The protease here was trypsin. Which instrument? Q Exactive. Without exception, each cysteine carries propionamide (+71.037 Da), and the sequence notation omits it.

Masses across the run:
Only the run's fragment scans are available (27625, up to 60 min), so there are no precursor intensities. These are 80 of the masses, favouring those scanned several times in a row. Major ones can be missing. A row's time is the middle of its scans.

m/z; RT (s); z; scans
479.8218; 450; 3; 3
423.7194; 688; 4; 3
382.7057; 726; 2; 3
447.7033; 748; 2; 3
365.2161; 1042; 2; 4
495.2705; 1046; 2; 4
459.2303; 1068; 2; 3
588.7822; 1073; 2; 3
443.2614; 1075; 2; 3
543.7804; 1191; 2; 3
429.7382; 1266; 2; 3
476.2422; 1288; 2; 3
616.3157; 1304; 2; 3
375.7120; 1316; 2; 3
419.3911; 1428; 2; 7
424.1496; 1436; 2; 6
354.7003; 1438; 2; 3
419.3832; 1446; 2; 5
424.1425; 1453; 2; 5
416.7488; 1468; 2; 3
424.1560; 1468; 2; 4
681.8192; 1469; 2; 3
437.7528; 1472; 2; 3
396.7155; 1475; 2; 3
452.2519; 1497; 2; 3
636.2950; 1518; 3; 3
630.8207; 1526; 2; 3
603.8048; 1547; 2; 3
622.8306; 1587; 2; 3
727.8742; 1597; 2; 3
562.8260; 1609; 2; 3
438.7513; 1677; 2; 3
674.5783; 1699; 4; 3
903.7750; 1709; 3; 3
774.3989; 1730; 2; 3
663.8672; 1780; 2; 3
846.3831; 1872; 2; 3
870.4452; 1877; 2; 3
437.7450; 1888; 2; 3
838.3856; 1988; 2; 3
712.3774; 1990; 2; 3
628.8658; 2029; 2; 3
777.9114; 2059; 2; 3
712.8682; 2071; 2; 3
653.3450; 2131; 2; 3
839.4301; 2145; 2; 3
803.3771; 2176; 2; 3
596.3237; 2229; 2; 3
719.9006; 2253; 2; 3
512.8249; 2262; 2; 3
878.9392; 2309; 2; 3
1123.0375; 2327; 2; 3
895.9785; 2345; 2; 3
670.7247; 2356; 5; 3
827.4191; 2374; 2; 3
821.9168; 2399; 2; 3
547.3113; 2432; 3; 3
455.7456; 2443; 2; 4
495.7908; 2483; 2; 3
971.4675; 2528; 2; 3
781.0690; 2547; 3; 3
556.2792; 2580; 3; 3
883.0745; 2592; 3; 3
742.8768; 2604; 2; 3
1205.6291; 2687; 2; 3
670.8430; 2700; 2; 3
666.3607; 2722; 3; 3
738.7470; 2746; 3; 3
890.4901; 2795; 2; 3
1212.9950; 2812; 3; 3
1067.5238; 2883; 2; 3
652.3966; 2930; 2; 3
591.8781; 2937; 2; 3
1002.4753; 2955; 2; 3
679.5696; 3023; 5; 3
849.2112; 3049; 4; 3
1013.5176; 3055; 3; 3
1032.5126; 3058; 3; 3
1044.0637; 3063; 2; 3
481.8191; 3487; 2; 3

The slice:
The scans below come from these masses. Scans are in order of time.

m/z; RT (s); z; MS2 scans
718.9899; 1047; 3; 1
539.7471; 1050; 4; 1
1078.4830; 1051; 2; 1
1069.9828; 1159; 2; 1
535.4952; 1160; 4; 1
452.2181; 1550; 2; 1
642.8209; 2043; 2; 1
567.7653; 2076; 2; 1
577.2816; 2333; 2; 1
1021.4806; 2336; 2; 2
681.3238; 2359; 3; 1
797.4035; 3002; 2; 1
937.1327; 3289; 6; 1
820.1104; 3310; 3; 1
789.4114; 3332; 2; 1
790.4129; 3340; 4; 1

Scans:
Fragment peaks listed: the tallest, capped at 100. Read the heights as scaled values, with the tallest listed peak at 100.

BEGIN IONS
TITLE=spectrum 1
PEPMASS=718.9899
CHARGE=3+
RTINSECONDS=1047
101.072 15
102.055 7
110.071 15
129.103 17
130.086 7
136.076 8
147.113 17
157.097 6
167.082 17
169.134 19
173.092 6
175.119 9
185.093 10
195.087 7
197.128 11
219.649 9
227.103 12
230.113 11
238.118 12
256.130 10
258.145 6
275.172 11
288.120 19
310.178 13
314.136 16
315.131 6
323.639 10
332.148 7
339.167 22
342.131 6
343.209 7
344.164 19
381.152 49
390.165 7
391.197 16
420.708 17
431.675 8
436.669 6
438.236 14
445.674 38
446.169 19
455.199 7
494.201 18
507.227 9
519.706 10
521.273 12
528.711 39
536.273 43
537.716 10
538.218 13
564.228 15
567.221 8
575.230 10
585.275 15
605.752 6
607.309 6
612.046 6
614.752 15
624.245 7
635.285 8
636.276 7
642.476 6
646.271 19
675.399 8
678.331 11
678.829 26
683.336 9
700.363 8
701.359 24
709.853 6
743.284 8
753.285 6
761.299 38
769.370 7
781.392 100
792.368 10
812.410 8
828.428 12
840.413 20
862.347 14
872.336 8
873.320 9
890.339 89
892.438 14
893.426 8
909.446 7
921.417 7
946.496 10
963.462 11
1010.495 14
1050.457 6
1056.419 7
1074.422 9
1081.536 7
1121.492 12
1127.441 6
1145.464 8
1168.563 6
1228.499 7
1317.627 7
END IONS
Sequence: HGHNEADEPSATQPVM[+15.9949]YQK (confidence 99%)
Ion assignments:
mz,ion
781.392,y6
890.339,b8
381.152,b7 2+
528.711,b10-H2O 2+
445.674,b8 2+
761.299,b7
646.271,b6
169.134,int(PV-CO)
288.120,b5 2+
344.164,int(PVM[+15.9949])
494.201,b9 2+
167.082,int(PS-H2O)
129.103,y1-H2O
147.113,y1
391.197,y6 2+
314.136,b3-H2O
101.072,imm Q
564.228,b11-H2O 2+
110.071,imm H
614.752,b12-H2O 2+
585.275,y4
862.347,a8
438.236,y3
1010.495,y8
538.218,b10 2+ isotope
227.103,int(EP)
238.118,int(PSA-H2O)
521.273,y4-CH4SO
230.113,int(TQ)
197.128,int(PV)
275.172,y2
185.093,int(PS)
575.230,b5
323.639,b6 2+
537.716,b10 2+
256.130,int(PSA)
946.496,y8-CH4SO
507.227,int(PVM[+15.9949]Y)
873.320,b8-NH3
1074.422,b10
1145.464,b11
635.285,int(PVM[+15.9949]YQ)
872.336,b8-H2O
136.076,imm Y
743.284,b7-H2O
1228.499,b12-H2O
1081.536,y9
195.087,b2
130.086,y1-NH3
102.055,imm E
909.446,y7
1056.419,b10-H2O
332.148,b3
157.097,int(PS-CO)
342.131,int(DEP)
1168.563,y10
173.092,int(AT)
315.131,int(NEA)
1127.441,b11-H2O
258.145,y2-NH3
436.669,b8-H2O 2+

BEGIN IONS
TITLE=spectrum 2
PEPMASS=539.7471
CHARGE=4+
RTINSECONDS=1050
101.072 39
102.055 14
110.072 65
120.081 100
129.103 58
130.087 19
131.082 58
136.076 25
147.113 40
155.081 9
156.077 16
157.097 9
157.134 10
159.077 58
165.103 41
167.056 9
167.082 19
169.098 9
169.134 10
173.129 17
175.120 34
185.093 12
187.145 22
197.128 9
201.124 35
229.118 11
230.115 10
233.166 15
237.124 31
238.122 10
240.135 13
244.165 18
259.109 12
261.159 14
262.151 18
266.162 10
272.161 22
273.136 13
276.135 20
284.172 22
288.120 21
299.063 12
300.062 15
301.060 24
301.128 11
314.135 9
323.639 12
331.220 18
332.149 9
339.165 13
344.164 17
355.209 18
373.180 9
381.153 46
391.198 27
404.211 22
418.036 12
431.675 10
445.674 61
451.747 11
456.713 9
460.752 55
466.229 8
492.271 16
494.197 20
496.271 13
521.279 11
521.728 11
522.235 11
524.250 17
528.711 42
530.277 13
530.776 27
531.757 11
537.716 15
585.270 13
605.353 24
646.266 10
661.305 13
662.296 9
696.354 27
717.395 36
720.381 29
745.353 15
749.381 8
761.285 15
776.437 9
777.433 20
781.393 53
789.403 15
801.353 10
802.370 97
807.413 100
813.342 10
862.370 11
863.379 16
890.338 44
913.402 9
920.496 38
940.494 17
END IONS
Sequence: HGHNEADEPSATQPVM[+15.9949]YQK selected as M+1 (confidence 99%)
Ion assignments:
mz,ion
110.072,imm H
445.674,b8 2+
129.103,y1-H2O
781.393,y6
381.153,b7 2+
890.338,b8
528.711,b10-H2O 2+
147.113,y1
101.072,imm Q
717.395,y6-CH4SO
391.198,y6 2+
136.076,imm Y
288.120,b5 2+
494.197,b9 2+
130.087,y1-NH3
344.164,int(PVM[+15.9949])
537.716,b10 2+
102.055,imm E
585.270,y4
323.639,b6 2+
646.266,b6
332.149,b3
314.135,b3-H2O

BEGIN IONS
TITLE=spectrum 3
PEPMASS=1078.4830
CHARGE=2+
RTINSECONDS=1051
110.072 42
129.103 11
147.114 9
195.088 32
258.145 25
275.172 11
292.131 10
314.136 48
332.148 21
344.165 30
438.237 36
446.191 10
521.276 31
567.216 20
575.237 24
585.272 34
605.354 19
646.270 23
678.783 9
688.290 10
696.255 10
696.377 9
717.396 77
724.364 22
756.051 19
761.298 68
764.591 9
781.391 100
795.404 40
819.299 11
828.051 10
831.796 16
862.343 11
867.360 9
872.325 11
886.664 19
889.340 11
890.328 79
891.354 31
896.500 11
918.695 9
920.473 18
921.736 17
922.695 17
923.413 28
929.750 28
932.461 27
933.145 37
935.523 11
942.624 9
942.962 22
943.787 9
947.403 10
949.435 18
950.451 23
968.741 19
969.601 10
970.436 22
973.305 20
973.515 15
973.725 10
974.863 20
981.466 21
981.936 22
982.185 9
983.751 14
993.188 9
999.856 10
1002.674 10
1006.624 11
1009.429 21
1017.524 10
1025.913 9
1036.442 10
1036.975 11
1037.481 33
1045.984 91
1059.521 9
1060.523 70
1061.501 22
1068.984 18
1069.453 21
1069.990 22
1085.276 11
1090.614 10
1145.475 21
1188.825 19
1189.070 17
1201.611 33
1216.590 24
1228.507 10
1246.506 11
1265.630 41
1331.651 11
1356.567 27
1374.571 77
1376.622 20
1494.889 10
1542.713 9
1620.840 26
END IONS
Sequence: HGHNEADEPSATQPVM[+15.9949]YQK selected as M+1 (confidence 99%)
Ion assignments:
mz,ion
781.391,y6
1045.984,p-CH4SO 2+
717.396,y6-CH4SO
1374.571,b13
761.298,b7
314.136,b3-H2O
110.072,imm H
1265.630,y11
438.237,y3
585.272,y4
195.088,b2
521.276,y4-CH4SO
344.165,int(PVM[+15.9949])
1356.567,b13-H2O
258.145,y2-NH3
575.237,b5
646.270,b6
1145.475,b11
332.148,b3
1068.984,p-H2O 2+
1246.506,b12
129.103,y1-H2O
872.325,b8-H2O
275.172,y2
446.191,b4
1228.507,b12-H2O
678.783,b13-H2O 2+
147.114,y1

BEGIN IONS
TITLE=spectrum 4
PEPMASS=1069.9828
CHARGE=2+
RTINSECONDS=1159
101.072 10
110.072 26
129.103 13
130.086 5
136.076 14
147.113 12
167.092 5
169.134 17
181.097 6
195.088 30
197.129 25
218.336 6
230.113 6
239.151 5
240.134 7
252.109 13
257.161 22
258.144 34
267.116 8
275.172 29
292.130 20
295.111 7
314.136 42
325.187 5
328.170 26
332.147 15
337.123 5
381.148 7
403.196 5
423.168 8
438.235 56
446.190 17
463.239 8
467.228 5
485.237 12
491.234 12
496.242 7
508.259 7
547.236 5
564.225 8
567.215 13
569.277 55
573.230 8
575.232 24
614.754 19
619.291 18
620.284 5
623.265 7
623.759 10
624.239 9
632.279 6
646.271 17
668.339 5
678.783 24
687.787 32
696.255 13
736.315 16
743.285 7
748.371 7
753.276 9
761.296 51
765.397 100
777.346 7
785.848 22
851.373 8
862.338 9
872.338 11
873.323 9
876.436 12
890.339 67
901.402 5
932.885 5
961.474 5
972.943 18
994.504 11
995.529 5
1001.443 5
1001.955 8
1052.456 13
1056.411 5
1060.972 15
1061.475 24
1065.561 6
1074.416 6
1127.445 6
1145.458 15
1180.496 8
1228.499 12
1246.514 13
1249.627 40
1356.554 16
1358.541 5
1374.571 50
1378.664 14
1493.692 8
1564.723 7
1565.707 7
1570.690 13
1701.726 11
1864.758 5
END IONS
Against scan 1, this peptide measures about 16.00 Da lighter. Shared peaks include that scan's b6, b7, b8, b10, b11, y1, y2 and y3. Shifted by that mass: scan 1's y4 to 569.277, y6 to 765.397, y8 to 994.504.
Sequence: HGHNEADEPSATQPVMYQK (confidence 99%)
Ion assignments:
mz,ion
765.397,y6
890.339,b8
438.235,y3
569.277,y4
761.296,b7
1374.571,b13
314.136,b3-H2O
1249.627,y11
258.144,y2-NH3
687.787,b13 2+
195.088,b2
275.172,y2
328.170,int(PVM)
110.072,imm H
197.129,int(PV)
1061.475,p-NH3 2+
575.232,b5
678.783,b13-H2O 2+
785.848,b15 2+
257.161,y2-H2O
292.130,int(YQ)
614.754,b12-H2O 2+
972.943,y17 2+
619.291,int(PVMYQ)
169.134,int(PV-CO)
646.271,b6
446.190,b4
1356.554,b13-H2O
736.315,b14 2+
1060.972,p-H2O 2+
1145.458,b11
332.147,b3
1378.664,y12
136.076,imm Y
1246.514,b12
252.109,int(HN)
1570.690,b15
129.103,y1-H2O
491.234,int(PVMY)
147.113,y1
485.237,int(PSATQ)
876.436,y7-NH3
1228.499,b12-H2O
994.504,y8
1701.726,b16
872.338,b8-H2O
101.072,imm Q
623.759,b12 2+
267.116,int(MY-CO)
564.225,b11-H2O 2+
851.373,b16 2+
423.168,int(MYQ)
1493.692,y13
573.230,b11 2+
1564.723,y14
295.111,int(MY)
748.371,y6-NH3
743.285,b7-H2O
230.113,int(TQ)
1127.445,b11-H2O
1074.416,b10
325.187,int(QPV)
1056.411,b10-H2O
547.236,a5
167.092,a2
668.339,y5
130.086,y1-NH3
1001.443,y18 2+

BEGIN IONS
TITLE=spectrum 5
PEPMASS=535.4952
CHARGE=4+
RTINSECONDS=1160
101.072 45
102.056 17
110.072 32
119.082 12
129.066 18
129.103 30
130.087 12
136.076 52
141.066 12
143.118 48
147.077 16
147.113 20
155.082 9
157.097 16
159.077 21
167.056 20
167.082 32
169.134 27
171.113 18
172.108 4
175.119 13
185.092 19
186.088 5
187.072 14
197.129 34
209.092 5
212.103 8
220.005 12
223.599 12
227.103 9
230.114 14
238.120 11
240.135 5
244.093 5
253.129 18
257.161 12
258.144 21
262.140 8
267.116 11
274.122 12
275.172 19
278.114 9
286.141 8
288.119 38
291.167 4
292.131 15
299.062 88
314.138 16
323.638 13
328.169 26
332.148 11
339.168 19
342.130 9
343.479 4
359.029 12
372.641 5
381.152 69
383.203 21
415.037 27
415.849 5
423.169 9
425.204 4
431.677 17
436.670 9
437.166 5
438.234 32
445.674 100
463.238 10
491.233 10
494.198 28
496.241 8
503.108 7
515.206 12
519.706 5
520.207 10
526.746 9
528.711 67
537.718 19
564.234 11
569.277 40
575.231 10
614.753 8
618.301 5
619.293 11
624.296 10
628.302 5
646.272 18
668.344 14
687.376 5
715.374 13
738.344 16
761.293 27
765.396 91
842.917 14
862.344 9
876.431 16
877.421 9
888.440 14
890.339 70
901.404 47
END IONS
The same neutral mass as scan 4, in a different charge state and at about the same time. The peaks in common include that scan's b7, b8, y1, y2, y3, y4, y5 and y6.
Sequence: HGHNEADEPSATQPVMYQK (confidence 99%)
Ion assignments:
mz,ion
445.674,b8 2+
765.396,y6
890.339,b8
381.152,b7 2+
528.711,b10-H2O 2+
136.076,imm Y
101.072,imm Q
569.277,y4
288.119,b5 2+
197.129,int(PV)
110.072,imm H
438.234,y3
167.082,int(PS-H2O)
129.103,y1-H2O
494.198,b9 2+
761.293,b7
169.134,int(PV-CO)
328.169,int(PVM)
258.144,y2-NH3
159.077,int(SA)
383.203,y6 2+
147.113,y1
185.092,int(PS)
537.718,b10 2+
275.172,y2
646.272,b6
102.056,imm E
314.138,b3-H2O
876.431,y7-NH3
157.097,int(PS-CO)
738.344,y13-H2O 2+
292.131,int(YQ)
187.072,int(AD)
230.114,int(TQ)
668.344,y5
323.638,b6 2+
141.066,int(SA-H2O)
130.087,y1-NH3
223.599,b4 2+
257.161,y2-H2O
332.148,b3
564.234,b11-H2O 2+
619.293,int(PVMYQ)
575.231,b5
491.233,int(PVMY)
862.344,a8
436.670,b8-H2O 2+
342.130,int(DEP)
227.103,int(EP)
423.169,int(MYQ)
212.103,int(TQ-H2O)
614.753,b12-H2O 2+
244.093,int(NE)
372.641,b7-NH3 2+
209.092,int(EP-H2O)

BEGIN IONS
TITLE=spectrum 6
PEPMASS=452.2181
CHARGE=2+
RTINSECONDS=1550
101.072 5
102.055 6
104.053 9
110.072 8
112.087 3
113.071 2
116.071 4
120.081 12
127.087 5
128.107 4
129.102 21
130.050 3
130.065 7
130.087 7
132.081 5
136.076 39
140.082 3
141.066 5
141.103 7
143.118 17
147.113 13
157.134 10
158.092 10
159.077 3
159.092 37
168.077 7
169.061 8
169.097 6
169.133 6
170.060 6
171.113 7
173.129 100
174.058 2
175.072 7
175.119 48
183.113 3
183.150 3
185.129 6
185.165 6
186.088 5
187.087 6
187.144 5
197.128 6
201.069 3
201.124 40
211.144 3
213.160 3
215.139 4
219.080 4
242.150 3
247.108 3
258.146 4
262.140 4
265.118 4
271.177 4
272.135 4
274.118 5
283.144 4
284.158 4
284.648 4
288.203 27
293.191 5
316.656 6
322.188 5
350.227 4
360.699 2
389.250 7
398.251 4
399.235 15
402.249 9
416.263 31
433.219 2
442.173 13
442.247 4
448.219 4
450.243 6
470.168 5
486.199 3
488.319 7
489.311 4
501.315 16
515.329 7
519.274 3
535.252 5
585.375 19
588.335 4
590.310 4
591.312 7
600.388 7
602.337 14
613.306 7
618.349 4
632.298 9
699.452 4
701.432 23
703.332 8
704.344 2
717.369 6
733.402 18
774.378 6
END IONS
Sequence: EGDWQIR (confidence 90%)
Ion assignments:
mz,ion
175.119,y1
159.092,imm W
416.263,y3
288.203,y2
399.235,y3-NH3
602.337,y4
158.092,y1-NH3
169.061,b2-H2O
717.369,y5
102.055,a1
101.072,imm Q
470.168,b4-H2O
398.251,y3-H2O
271.177,y2-NH3
112.087,imm R-NH3
159.077,a2

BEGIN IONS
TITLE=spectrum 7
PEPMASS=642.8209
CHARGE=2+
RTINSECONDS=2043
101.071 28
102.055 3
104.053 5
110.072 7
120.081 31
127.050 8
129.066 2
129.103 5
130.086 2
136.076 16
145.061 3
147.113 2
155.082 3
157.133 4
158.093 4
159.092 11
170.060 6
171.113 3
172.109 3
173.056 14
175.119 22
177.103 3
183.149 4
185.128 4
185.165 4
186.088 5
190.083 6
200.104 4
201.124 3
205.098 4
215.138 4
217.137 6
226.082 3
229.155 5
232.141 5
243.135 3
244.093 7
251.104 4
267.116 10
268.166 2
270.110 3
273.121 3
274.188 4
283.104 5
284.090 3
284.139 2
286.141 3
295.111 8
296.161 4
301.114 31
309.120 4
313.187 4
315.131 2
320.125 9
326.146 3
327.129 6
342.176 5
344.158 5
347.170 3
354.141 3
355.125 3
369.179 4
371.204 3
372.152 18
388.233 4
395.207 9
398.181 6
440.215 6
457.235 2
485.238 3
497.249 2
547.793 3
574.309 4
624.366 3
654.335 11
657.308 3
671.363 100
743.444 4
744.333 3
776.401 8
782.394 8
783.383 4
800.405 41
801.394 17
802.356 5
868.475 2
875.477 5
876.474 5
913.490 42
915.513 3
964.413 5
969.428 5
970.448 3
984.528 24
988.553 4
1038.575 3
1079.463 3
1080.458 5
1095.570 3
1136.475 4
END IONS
Sequence: GDQALEPWNVR (confidence 99%)
Ion assignments:
mz,ion
671.363,y5
913.490,y7
800.405,y6
301.114,b3
101.071,imm Q
984.528,y8
175.119,y1
372.152,b4
173.056,b2
654.335,y5-NH3
159.092,imm W
782.394,y6-H2O
244.093,int(DQ)
398.181,int(PWN)
344.158,a4
283.104,b3-H2O
783.383,y6-NH3
157.133,int(AL-CO)
274.188,y2
185.128,int(AL)
215.138,int(LE-CO)
200.104,int(QA)
388.233,y3
313.187,int(QAL)
158.093,y1-NH3
574.309,y4
284.090,b3-NH3
145.061,a2
243.135,int(LE)
547.793,y9-H2O 2+
354.141,b4-H2O
371.204,y3-NH3
485.238,b5
273.121,a3
172.109,int(QA-CO)
102.055,imm E
355.125,b4-NH3
284.139,int(PW)
315.131,int(DQA)
497.249,int(PWNV)
Likely also present: FGDYGSFDYGR (2+), giving b2 205.098, y2 232.141, b3 320.125, y3 395.207, y6 744.333, y8 964.413

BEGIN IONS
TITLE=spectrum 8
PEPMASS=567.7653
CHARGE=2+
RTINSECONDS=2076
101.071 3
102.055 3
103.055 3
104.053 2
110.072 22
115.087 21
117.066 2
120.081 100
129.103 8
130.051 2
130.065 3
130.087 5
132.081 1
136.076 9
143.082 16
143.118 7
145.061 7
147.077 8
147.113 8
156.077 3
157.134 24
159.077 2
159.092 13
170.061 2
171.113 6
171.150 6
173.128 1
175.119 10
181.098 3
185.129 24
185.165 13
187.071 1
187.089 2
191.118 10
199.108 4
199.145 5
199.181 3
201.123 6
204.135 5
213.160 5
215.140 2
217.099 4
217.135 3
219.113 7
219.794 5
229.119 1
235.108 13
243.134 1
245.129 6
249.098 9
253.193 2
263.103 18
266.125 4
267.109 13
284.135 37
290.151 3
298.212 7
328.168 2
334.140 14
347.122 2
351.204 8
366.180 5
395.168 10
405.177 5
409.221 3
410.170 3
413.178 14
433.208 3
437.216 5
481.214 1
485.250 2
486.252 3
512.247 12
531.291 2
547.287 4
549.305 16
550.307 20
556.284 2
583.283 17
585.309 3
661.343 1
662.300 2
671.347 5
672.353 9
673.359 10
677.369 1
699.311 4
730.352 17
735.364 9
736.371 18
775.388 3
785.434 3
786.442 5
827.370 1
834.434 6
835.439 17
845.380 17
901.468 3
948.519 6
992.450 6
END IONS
Sequence: AAFDFAVEHQ (confidence 99%)
Ion assignments:
mz,ion
120.081,imm F
284.135,y2
110.072,imm H
115.087,a2
583.283,y5
730.352,y6
845.380,y7
143.082,b2
334.140,int(AFD)
413.178,y3
267.109,y2-NH3
512.247,y4
395.168,y3-H2O
147.077,y1
992.450,y8
437.216,int(AVEH)
366.180,int(VEH)
405.177,b4
266.125,y2-H2O
410.170,int(FDF)
102.055,imm E
290.151,b3
433.208,int(DFAV)
101.071,imm Q
130.051,y1-NH3
827.370,y7-H2O

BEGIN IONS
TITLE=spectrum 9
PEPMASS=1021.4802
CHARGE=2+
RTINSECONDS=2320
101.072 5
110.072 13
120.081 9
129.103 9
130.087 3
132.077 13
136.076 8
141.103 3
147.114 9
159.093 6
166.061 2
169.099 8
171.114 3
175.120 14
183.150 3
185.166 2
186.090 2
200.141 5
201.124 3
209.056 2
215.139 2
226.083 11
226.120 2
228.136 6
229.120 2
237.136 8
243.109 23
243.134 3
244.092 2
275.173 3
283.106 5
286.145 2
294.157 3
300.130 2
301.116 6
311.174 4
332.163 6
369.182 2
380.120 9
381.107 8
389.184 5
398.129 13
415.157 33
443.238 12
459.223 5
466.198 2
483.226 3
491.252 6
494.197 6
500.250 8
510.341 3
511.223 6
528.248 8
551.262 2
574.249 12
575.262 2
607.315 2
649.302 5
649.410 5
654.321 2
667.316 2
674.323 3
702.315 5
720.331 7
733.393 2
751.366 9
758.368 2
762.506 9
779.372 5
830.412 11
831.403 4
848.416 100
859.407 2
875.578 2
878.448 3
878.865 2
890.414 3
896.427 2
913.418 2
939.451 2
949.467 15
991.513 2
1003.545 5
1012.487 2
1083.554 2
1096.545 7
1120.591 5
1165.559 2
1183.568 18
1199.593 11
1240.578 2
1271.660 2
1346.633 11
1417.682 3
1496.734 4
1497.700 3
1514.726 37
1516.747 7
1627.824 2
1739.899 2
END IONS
Sequence: NQGDLPAYSFTPPYTDGAK (confidence 99%)
Ion assignments:
mz,ion
848.416,y8
1514.726,y14
415.157,b4
243.109,b2
1183.568,y11
949.467,y9
398.129,b4-NH3
1346.633,y12
226.083,b2-NH3
830.412,y8-H2O
751.366,y7
129.103,y1-H2O
120.081,imm F
147.114,y1
136.076,imm Y
169.099,int(PA)
500.250,a5
528.248,b5
1096.545,y10
491.252,y5
332.163,int(PAY)
301.116,int(QGD)
511.223,b5-NH3
200.141,y2-H2O
283.106,b3-NH3
101.072,imm Q
459.223,int(TPPY)
1496.734,y14-H2O
831.403,y8-NH3
1497.700,y14-NH3
201.124,y2-NH3
1417.682,y13
275.173,y3
130.087,y1-NH3
141.103,int(PA-CO)
667.316,int(PAYSFT)
300.130,b3
654.321,y6
229.120,int(DL)
1165.559,y11-H2O
186.090,int(QG)
1627.824,y15
244.092,int(DGA)
1012.487,p-H2O 2+
859.407,b8

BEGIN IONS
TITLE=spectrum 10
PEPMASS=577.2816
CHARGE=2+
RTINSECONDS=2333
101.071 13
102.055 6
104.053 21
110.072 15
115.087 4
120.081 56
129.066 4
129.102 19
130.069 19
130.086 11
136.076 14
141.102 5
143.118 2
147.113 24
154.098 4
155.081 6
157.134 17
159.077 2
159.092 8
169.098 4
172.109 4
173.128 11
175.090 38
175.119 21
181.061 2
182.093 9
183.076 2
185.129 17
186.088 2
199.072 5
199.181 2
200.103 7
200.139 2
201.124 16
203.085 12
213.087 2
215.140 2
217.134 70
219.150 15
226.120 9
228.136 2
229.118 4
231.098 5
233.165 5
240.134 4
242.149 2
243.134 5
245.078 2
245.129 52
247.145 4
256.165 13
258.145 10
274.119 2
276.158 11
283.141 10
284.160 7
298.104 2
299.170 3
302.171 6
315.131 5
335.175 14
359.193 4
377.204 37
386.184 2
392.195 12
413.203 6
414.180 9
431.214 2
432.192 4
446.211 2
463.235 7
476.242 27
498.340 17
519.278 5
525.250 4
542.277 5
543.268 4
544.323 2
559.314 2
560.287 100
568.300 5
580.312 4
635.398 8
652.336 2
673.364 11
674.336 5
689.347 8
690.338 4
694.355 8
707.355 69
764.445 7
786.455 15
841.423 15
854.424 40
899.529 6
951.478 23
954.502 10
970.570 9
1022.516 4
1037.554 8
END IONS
Sequence: MAPFFPQGMK (confidence 99%)
Ion assignments:
mz,ion
560.287,y5
707.355,y6
120.081,imm F
854.424,y7
175.090,a2
476.242,y8 2+
147.113,y1
951.478,y8
104.053,imm M
129.102,y1-H2O
335.175,y3
101.071,imm Q
203.085,b2
392.195,int(PFF)
130.086,y1-NH3
283.141,int(PQG)
414.180,int(PQGM)
463.235,y4
1022.516,y9
446.211,y4-NH3
Likely also present: ALALLEQQLR (2+), giving y1 175.119, b2 185.129, b3 256.165, y4 544.323, y5 673.364, y7 899.529, y8 970.570

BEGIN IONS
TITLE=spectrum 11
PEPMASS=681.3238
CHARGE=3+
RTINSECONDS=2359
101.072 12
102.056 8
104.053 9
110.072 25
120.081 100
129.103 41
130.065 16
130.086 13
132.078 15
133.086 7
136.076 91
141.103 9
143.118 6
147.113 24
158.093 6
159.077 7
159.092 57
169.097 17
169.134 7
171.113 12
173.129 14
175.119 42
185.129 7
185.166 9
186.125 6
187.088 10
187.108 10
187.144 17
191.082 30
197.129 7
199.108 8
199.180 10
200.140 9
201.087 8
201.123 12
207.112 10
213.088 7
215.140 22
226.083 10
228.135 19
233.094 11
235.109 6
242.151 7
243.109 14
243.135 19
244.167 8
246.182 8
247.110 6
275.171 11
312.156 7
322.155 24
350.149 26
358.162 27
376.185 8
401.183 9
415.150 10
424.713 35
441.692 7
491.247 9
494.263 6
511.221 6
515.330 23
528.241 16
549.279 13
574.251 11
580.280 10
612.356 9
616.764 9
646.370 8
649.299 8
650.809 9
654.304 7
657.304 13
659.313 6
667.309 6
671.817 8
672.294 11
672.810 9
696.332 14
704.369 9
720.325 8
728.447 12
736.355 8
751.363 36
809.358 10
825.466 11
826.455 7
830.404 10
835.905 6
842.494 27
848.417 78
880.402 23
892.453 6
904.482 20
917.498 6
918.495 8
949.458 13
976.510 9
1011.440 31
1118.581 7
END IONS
Same neutral mass as scan 9, in a different charge state. Recurring here: scan 9's b2, b5, y1, y3, y5, y7, y8 and y9.
Sequence: NQGDLPAYSFTPPYTDGAK (confidence 99%)
Ion assignments:
mz,ion
120.081,imm F
136.076,imm Y
848.417,y8
129.103,y1-H2O
751.363,y7
424.713,y8 2+
147.113,y1
528.241,b5
696.332,b7
243.109,b2
949.458,y9
130.086,y1-NH3
201.123,y2-NH3
101.072,imm Q
275.171,y3
574.251,int(PPYTD)
187.088,y4-NH3 2+
226.083,b2-NH3
830.404,y8-H2O
491.247,y5
200.140,y2-H2O
376.185,y7 2+
654.304,y6
667.309,int(PAYSFT)
511.221,b5-NH3

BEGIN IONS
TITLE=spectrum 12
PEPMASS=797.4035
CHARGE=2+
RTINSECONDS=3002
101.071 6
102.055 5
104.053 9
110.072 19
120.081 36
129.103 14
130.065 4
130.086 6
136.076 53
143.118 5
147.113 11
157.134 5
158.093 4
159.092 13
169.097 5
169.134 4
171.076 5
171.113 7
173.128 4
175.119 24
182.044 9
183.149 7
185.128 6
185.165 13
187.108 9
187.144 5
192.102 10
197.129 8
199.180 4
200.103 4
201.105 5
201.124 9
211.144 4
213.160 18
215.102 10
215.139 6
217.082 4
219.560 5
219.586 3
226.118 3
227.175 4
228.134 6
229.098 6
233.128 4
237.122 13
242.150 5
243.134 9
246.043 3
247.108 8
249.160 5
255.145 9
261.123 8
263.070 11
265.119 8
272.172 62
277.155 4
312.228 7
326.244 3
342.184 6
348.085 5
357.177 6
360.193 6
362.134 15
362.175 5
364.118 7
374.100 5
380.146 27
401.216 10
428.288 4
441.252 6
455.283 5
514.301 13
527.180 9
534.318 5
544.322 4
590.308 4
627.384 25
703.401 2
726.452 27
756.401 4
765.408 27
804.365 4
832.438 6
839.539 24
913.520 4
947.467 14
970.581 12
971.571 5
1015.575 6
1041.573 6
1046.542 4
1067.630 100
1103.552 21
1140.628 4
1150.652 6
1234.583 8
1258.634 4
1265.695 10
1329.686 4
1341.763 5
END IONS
Sequence: YTDM[+15.9949]PMLVLLEPR (confidence 99%)
Ion assignments:
mz,ion
1067.630,y9
272.172,y2
136.076,imm Y
380.146,b3
726.452,y6
765.408,p-CH4SO 2+
627.384,y5
839.539,y7
175.119,y1
213.160,int(LV)
362.134,b3-H2O
185.165,int(LV-CO)
237.122,a2
514.301,y4
970.581,y8
263.070,int(DM[+15.9949])
1265.695,y11-CH4SO
401.216,y3
527.180,b4
243.134,int(LE)
255.145,y2-NH3
104.053,imm M
265.119,b2
247.108,b2-H2O
364.118,int(TDM[+15.9949])
342.184,int(PML)
441.252,int(PMLV)
215.139,int(LE-CO)
534.318,y9 2+
102.055,imm E
217.082,int(TD)
1258.634,b11-CH4SO
199.180,int(LL-CO)
804.365,b7-CH4SO
1329.686,y11
227.175,int(LL)
158.093,y1-NH3
326.244,int(LVL)

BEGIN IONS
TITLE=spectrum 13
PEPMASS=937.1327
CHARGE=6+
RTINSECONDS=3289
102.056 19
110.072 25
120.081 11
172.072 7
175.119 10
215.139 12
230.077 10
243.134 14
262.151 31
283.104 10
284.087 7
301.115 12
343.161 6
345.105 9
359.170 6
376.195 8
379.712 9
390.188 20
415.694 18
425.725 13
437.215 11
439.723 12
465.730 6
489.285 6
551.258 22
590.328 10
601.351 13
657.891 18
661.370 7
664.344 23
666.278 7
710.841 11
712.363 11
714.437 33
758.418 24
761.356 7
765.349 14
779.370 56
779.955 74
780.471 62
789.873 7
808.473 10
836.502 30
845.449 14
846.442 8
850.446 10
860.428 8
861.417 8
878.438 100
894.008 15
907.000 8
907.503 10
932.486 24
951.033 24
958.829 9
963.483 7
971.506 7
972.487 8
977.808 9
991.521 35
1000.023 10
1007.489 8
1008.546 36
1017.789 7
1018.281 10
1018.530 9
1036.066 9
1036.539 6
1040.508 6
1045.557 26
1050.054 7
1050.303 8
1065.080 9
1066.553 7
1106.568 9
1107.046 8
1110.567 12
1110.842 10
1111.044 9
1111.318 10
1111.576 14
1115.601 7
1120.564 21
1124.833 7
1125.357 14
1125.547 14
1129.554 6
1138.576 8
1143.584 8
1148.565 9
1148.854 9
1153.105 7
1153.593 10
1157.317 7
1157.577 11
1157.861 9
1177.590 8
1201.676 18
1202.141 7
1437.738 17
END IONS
Sequence: no confident match

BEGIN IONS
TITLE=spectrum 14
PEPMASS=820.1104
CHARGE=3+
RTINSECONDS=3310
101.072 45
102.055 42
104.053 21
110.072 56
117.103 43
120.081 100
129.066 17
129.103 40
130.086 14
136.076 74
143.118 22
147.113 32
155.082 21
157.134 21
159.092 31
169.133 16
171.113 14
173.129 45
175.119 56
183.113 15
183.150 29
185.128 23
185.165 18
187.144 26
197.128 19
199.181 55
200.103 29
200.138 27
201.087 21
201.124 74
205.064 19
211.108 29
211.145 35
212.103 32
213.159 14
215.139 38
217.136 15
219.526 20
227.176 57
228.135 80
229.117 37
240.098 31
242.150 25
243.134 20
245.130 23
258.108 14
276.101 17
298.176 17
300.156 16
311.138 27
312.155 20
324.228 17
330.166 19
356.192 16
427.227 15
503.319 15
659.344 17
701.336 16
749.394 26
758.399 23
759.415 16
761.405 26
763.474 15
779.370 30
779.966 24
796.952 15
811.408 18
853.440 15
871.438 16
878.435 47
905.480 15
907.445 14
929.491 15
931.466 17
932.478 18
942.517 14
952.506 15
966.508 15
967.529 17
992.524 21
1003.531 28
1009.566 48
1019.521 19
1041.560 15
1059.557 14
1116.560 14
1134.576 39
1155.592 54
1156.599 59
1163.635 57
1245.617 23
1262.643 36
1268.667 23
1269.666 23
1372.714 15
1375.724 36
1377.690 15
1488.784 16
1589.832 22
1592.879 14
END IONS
Sequence: VQQAIDTITLLQMEIEELKDK (confidence 99%)
Ion assignments:
mz,ion
228.135,b2
1156.599,b20 2+
101.072,imm Q
102.055,imm E
129.103,y1-H2O
1134.576,y9
1375.724,y11
1262.643,y10
147.113,y1
211.108,b2-NH3
1003.531,y8
200.138,a2
761.405,y6
1245.617,y10-NH3
1589.832,y13
104.053,imm M
312.155,int(IDT-H2O)
330.166,int(IDT)
1488.784,y12
356.192,b3
300.156,int(AID)
427.227,b4
952.506,b9-H2O
503.319,y4
1116.560,y9-H2O
130.086,y1-NH3

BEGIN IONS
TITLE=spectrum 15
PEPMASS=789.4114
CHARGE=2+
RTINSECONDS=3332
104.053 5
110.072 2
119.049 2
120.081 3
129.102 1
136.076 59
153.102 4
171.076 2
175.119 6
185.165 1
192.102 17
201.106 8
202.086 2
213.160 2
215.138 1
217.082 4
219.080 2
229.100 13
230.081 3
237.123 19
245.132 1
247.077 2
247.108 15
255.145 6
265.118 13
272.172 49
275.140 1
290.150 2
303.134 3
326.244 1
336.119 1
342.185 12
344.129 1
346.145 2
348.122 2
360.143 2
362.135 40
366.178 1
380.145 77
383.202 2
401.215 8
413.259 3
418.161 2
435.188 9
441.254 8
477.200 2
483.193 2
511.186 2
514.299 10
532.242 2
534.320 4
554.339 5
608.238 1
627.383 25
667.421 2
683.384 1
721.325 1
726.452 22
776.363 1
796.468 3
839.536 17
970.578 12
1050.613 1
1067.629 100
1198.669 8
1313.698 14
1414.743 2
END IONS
Against scan 12, the neutral mass is about 15.98 Da lighter. Shared peaks include scan 12's y3, y4, y5, y6, y7, y8, y9 and y9 2+. Moved by the same mass: that scan's b4 to 511.186, y11 to 1313.698.
Sequence: YTDMPMLVLLEPR (confidence 99%)
Ion assignments:
mz,ion
1067.629,y9
380.145,b3
136.076,imm Y
272.172,y2
362.135,b3-H2O
627.383,y5
726.452,y6
237.123,a2
839.536,y7
247.108,b2-H2O
1313.698,y11
265.118,b2
229.100,int(MP)
342.185,int(PML)
970.578,y8
514.299,y4
441.254,int(PMLV)
201.106,int(MP-CO)
401.215,y3
1198.669,y10
255.145,y2-NH3
175.119,y1
554.339,int(PMLVL)
104.053,imm M
534.320,y9 2+
217.082,int(TD)
1414.743,y12
667.421,int(PMLVLL)
348.122,int(TDM)
483.193,a4
219.080,int(DM-CO)
511.186,b4
360.143,int(MPM)
213.160,int(LV)
247.077,int(DM)
383.202,y3-H2O
608.238,b5
326.244,int(LVL)
185.165,int(LV-CO)
344.129,int(DMP)
245.132,int(ML)

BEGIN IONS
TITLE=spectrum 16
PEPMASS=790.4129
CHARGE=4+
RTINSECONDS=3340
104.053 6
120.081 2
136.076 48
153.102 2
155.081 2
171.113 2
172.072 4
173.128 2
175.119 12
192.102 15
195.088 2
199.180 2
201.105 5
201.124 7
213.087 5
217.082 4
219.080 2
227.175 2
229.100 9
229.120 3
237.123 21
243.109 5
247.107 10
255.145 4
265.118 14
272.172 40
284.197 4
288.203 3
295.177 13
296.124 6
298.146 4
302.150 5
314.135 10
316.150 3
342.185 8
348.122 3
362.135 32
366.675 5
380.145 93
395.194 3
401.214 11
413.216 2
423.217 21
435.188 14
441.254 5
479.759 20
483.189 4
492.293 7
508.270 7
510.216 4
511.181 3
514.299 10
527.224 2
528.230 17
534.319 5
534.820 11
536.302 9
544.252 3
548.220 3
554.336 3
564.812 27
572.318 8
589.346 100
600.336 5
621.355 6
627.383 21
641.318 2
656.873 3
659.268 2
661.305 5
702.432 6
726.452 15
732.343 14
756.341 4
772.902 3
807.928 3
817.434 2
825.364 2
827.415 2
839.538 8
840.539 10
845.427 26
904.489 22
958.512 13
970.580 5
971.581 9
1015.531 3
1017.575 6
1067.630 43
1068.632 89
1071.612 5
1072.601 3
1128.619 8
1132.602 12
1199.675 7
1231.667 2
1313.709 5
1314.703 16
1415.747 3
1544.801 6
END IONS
Sequence: GHHTDIAIILGLAGNMPDTVDIDSIPGFIR (confidence 99%)
Ion assignments:
mz,ion
589.346,y5
564.812,b11 2+
845.427,b8
904.489,y8
423.217,b8 2+
479.759,b9 2+
528.230,int(PDTVD)
1314.703,y12-H2O
732.343,b7
295.177,y5 2+
958.512,b9
1132.602,y10
175.119,y1
314.135,b3-H2O
536.302,b10 2+
1128.619,b11
572.318,y5-NH3
492.293,y4
1017.575,y9
1544.801,y14
702.432,y6
621.355,b12 2+
104.053,imm M
302.150,int(PGF)
243.109,int(AGN)
661.305,b6
366.675,b7 2+
284.197,int(ILG)
656.873,b13 2+
316.150,int(DTV)
288.203,y2
548.220,b5
807.928,b16 2+
772.902,y14 2+
641.318,int(PDTVDI)
817.434,a8
827.415,b8-H2O
1231.667,y11
120.081,imm F
195.088,b2
Likely also present: YTDMPMLVLLEPR (2+), giving b2 265.118, y2 272.172, b3 380.145, y3 401.214, y4 514.299, y5 627.383, y6 726.452, y7 839.538, y8 970.580, y9 1067.630

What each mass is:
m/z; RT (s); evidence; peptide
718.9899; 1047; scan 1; HGHNEADEPSATQPVM[+15.9949]YQK
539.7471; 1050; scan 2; HGHNEADEPSATQPVM[+15.9949]YQK selected as M+1
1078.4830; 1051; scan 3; HGHNEADEPSATQPVM[+15.9949]YQK selected as M+1
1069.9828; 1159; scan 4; HGHNEADEPSATQPVMYQK
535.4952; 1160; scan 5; HGHNEADEPSATQPVMYQK
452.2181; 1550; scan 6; EGDWQIR
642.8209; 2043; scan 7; GDQALEPWNVR
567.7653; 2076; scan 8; AAFDFAVEHQ
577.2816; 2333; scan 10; MAPFFPQGMK
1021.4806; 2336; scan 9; NQGDLPAYSFTPPYTDGAK
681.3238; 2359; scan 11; NQGDLPAYSFTPPYTDGAK
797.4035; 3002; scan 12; YTDM[+15.9949]PMLVLLEPR
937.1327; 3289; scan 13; unknown
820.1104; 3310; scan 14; VQQAIDTITLLQMEIEELKDK
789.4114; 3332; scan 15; YTDMPMLVLLEPR
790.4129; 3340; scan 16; GHHTDIAIILGLAGNMPDTVDIDSIPGFIR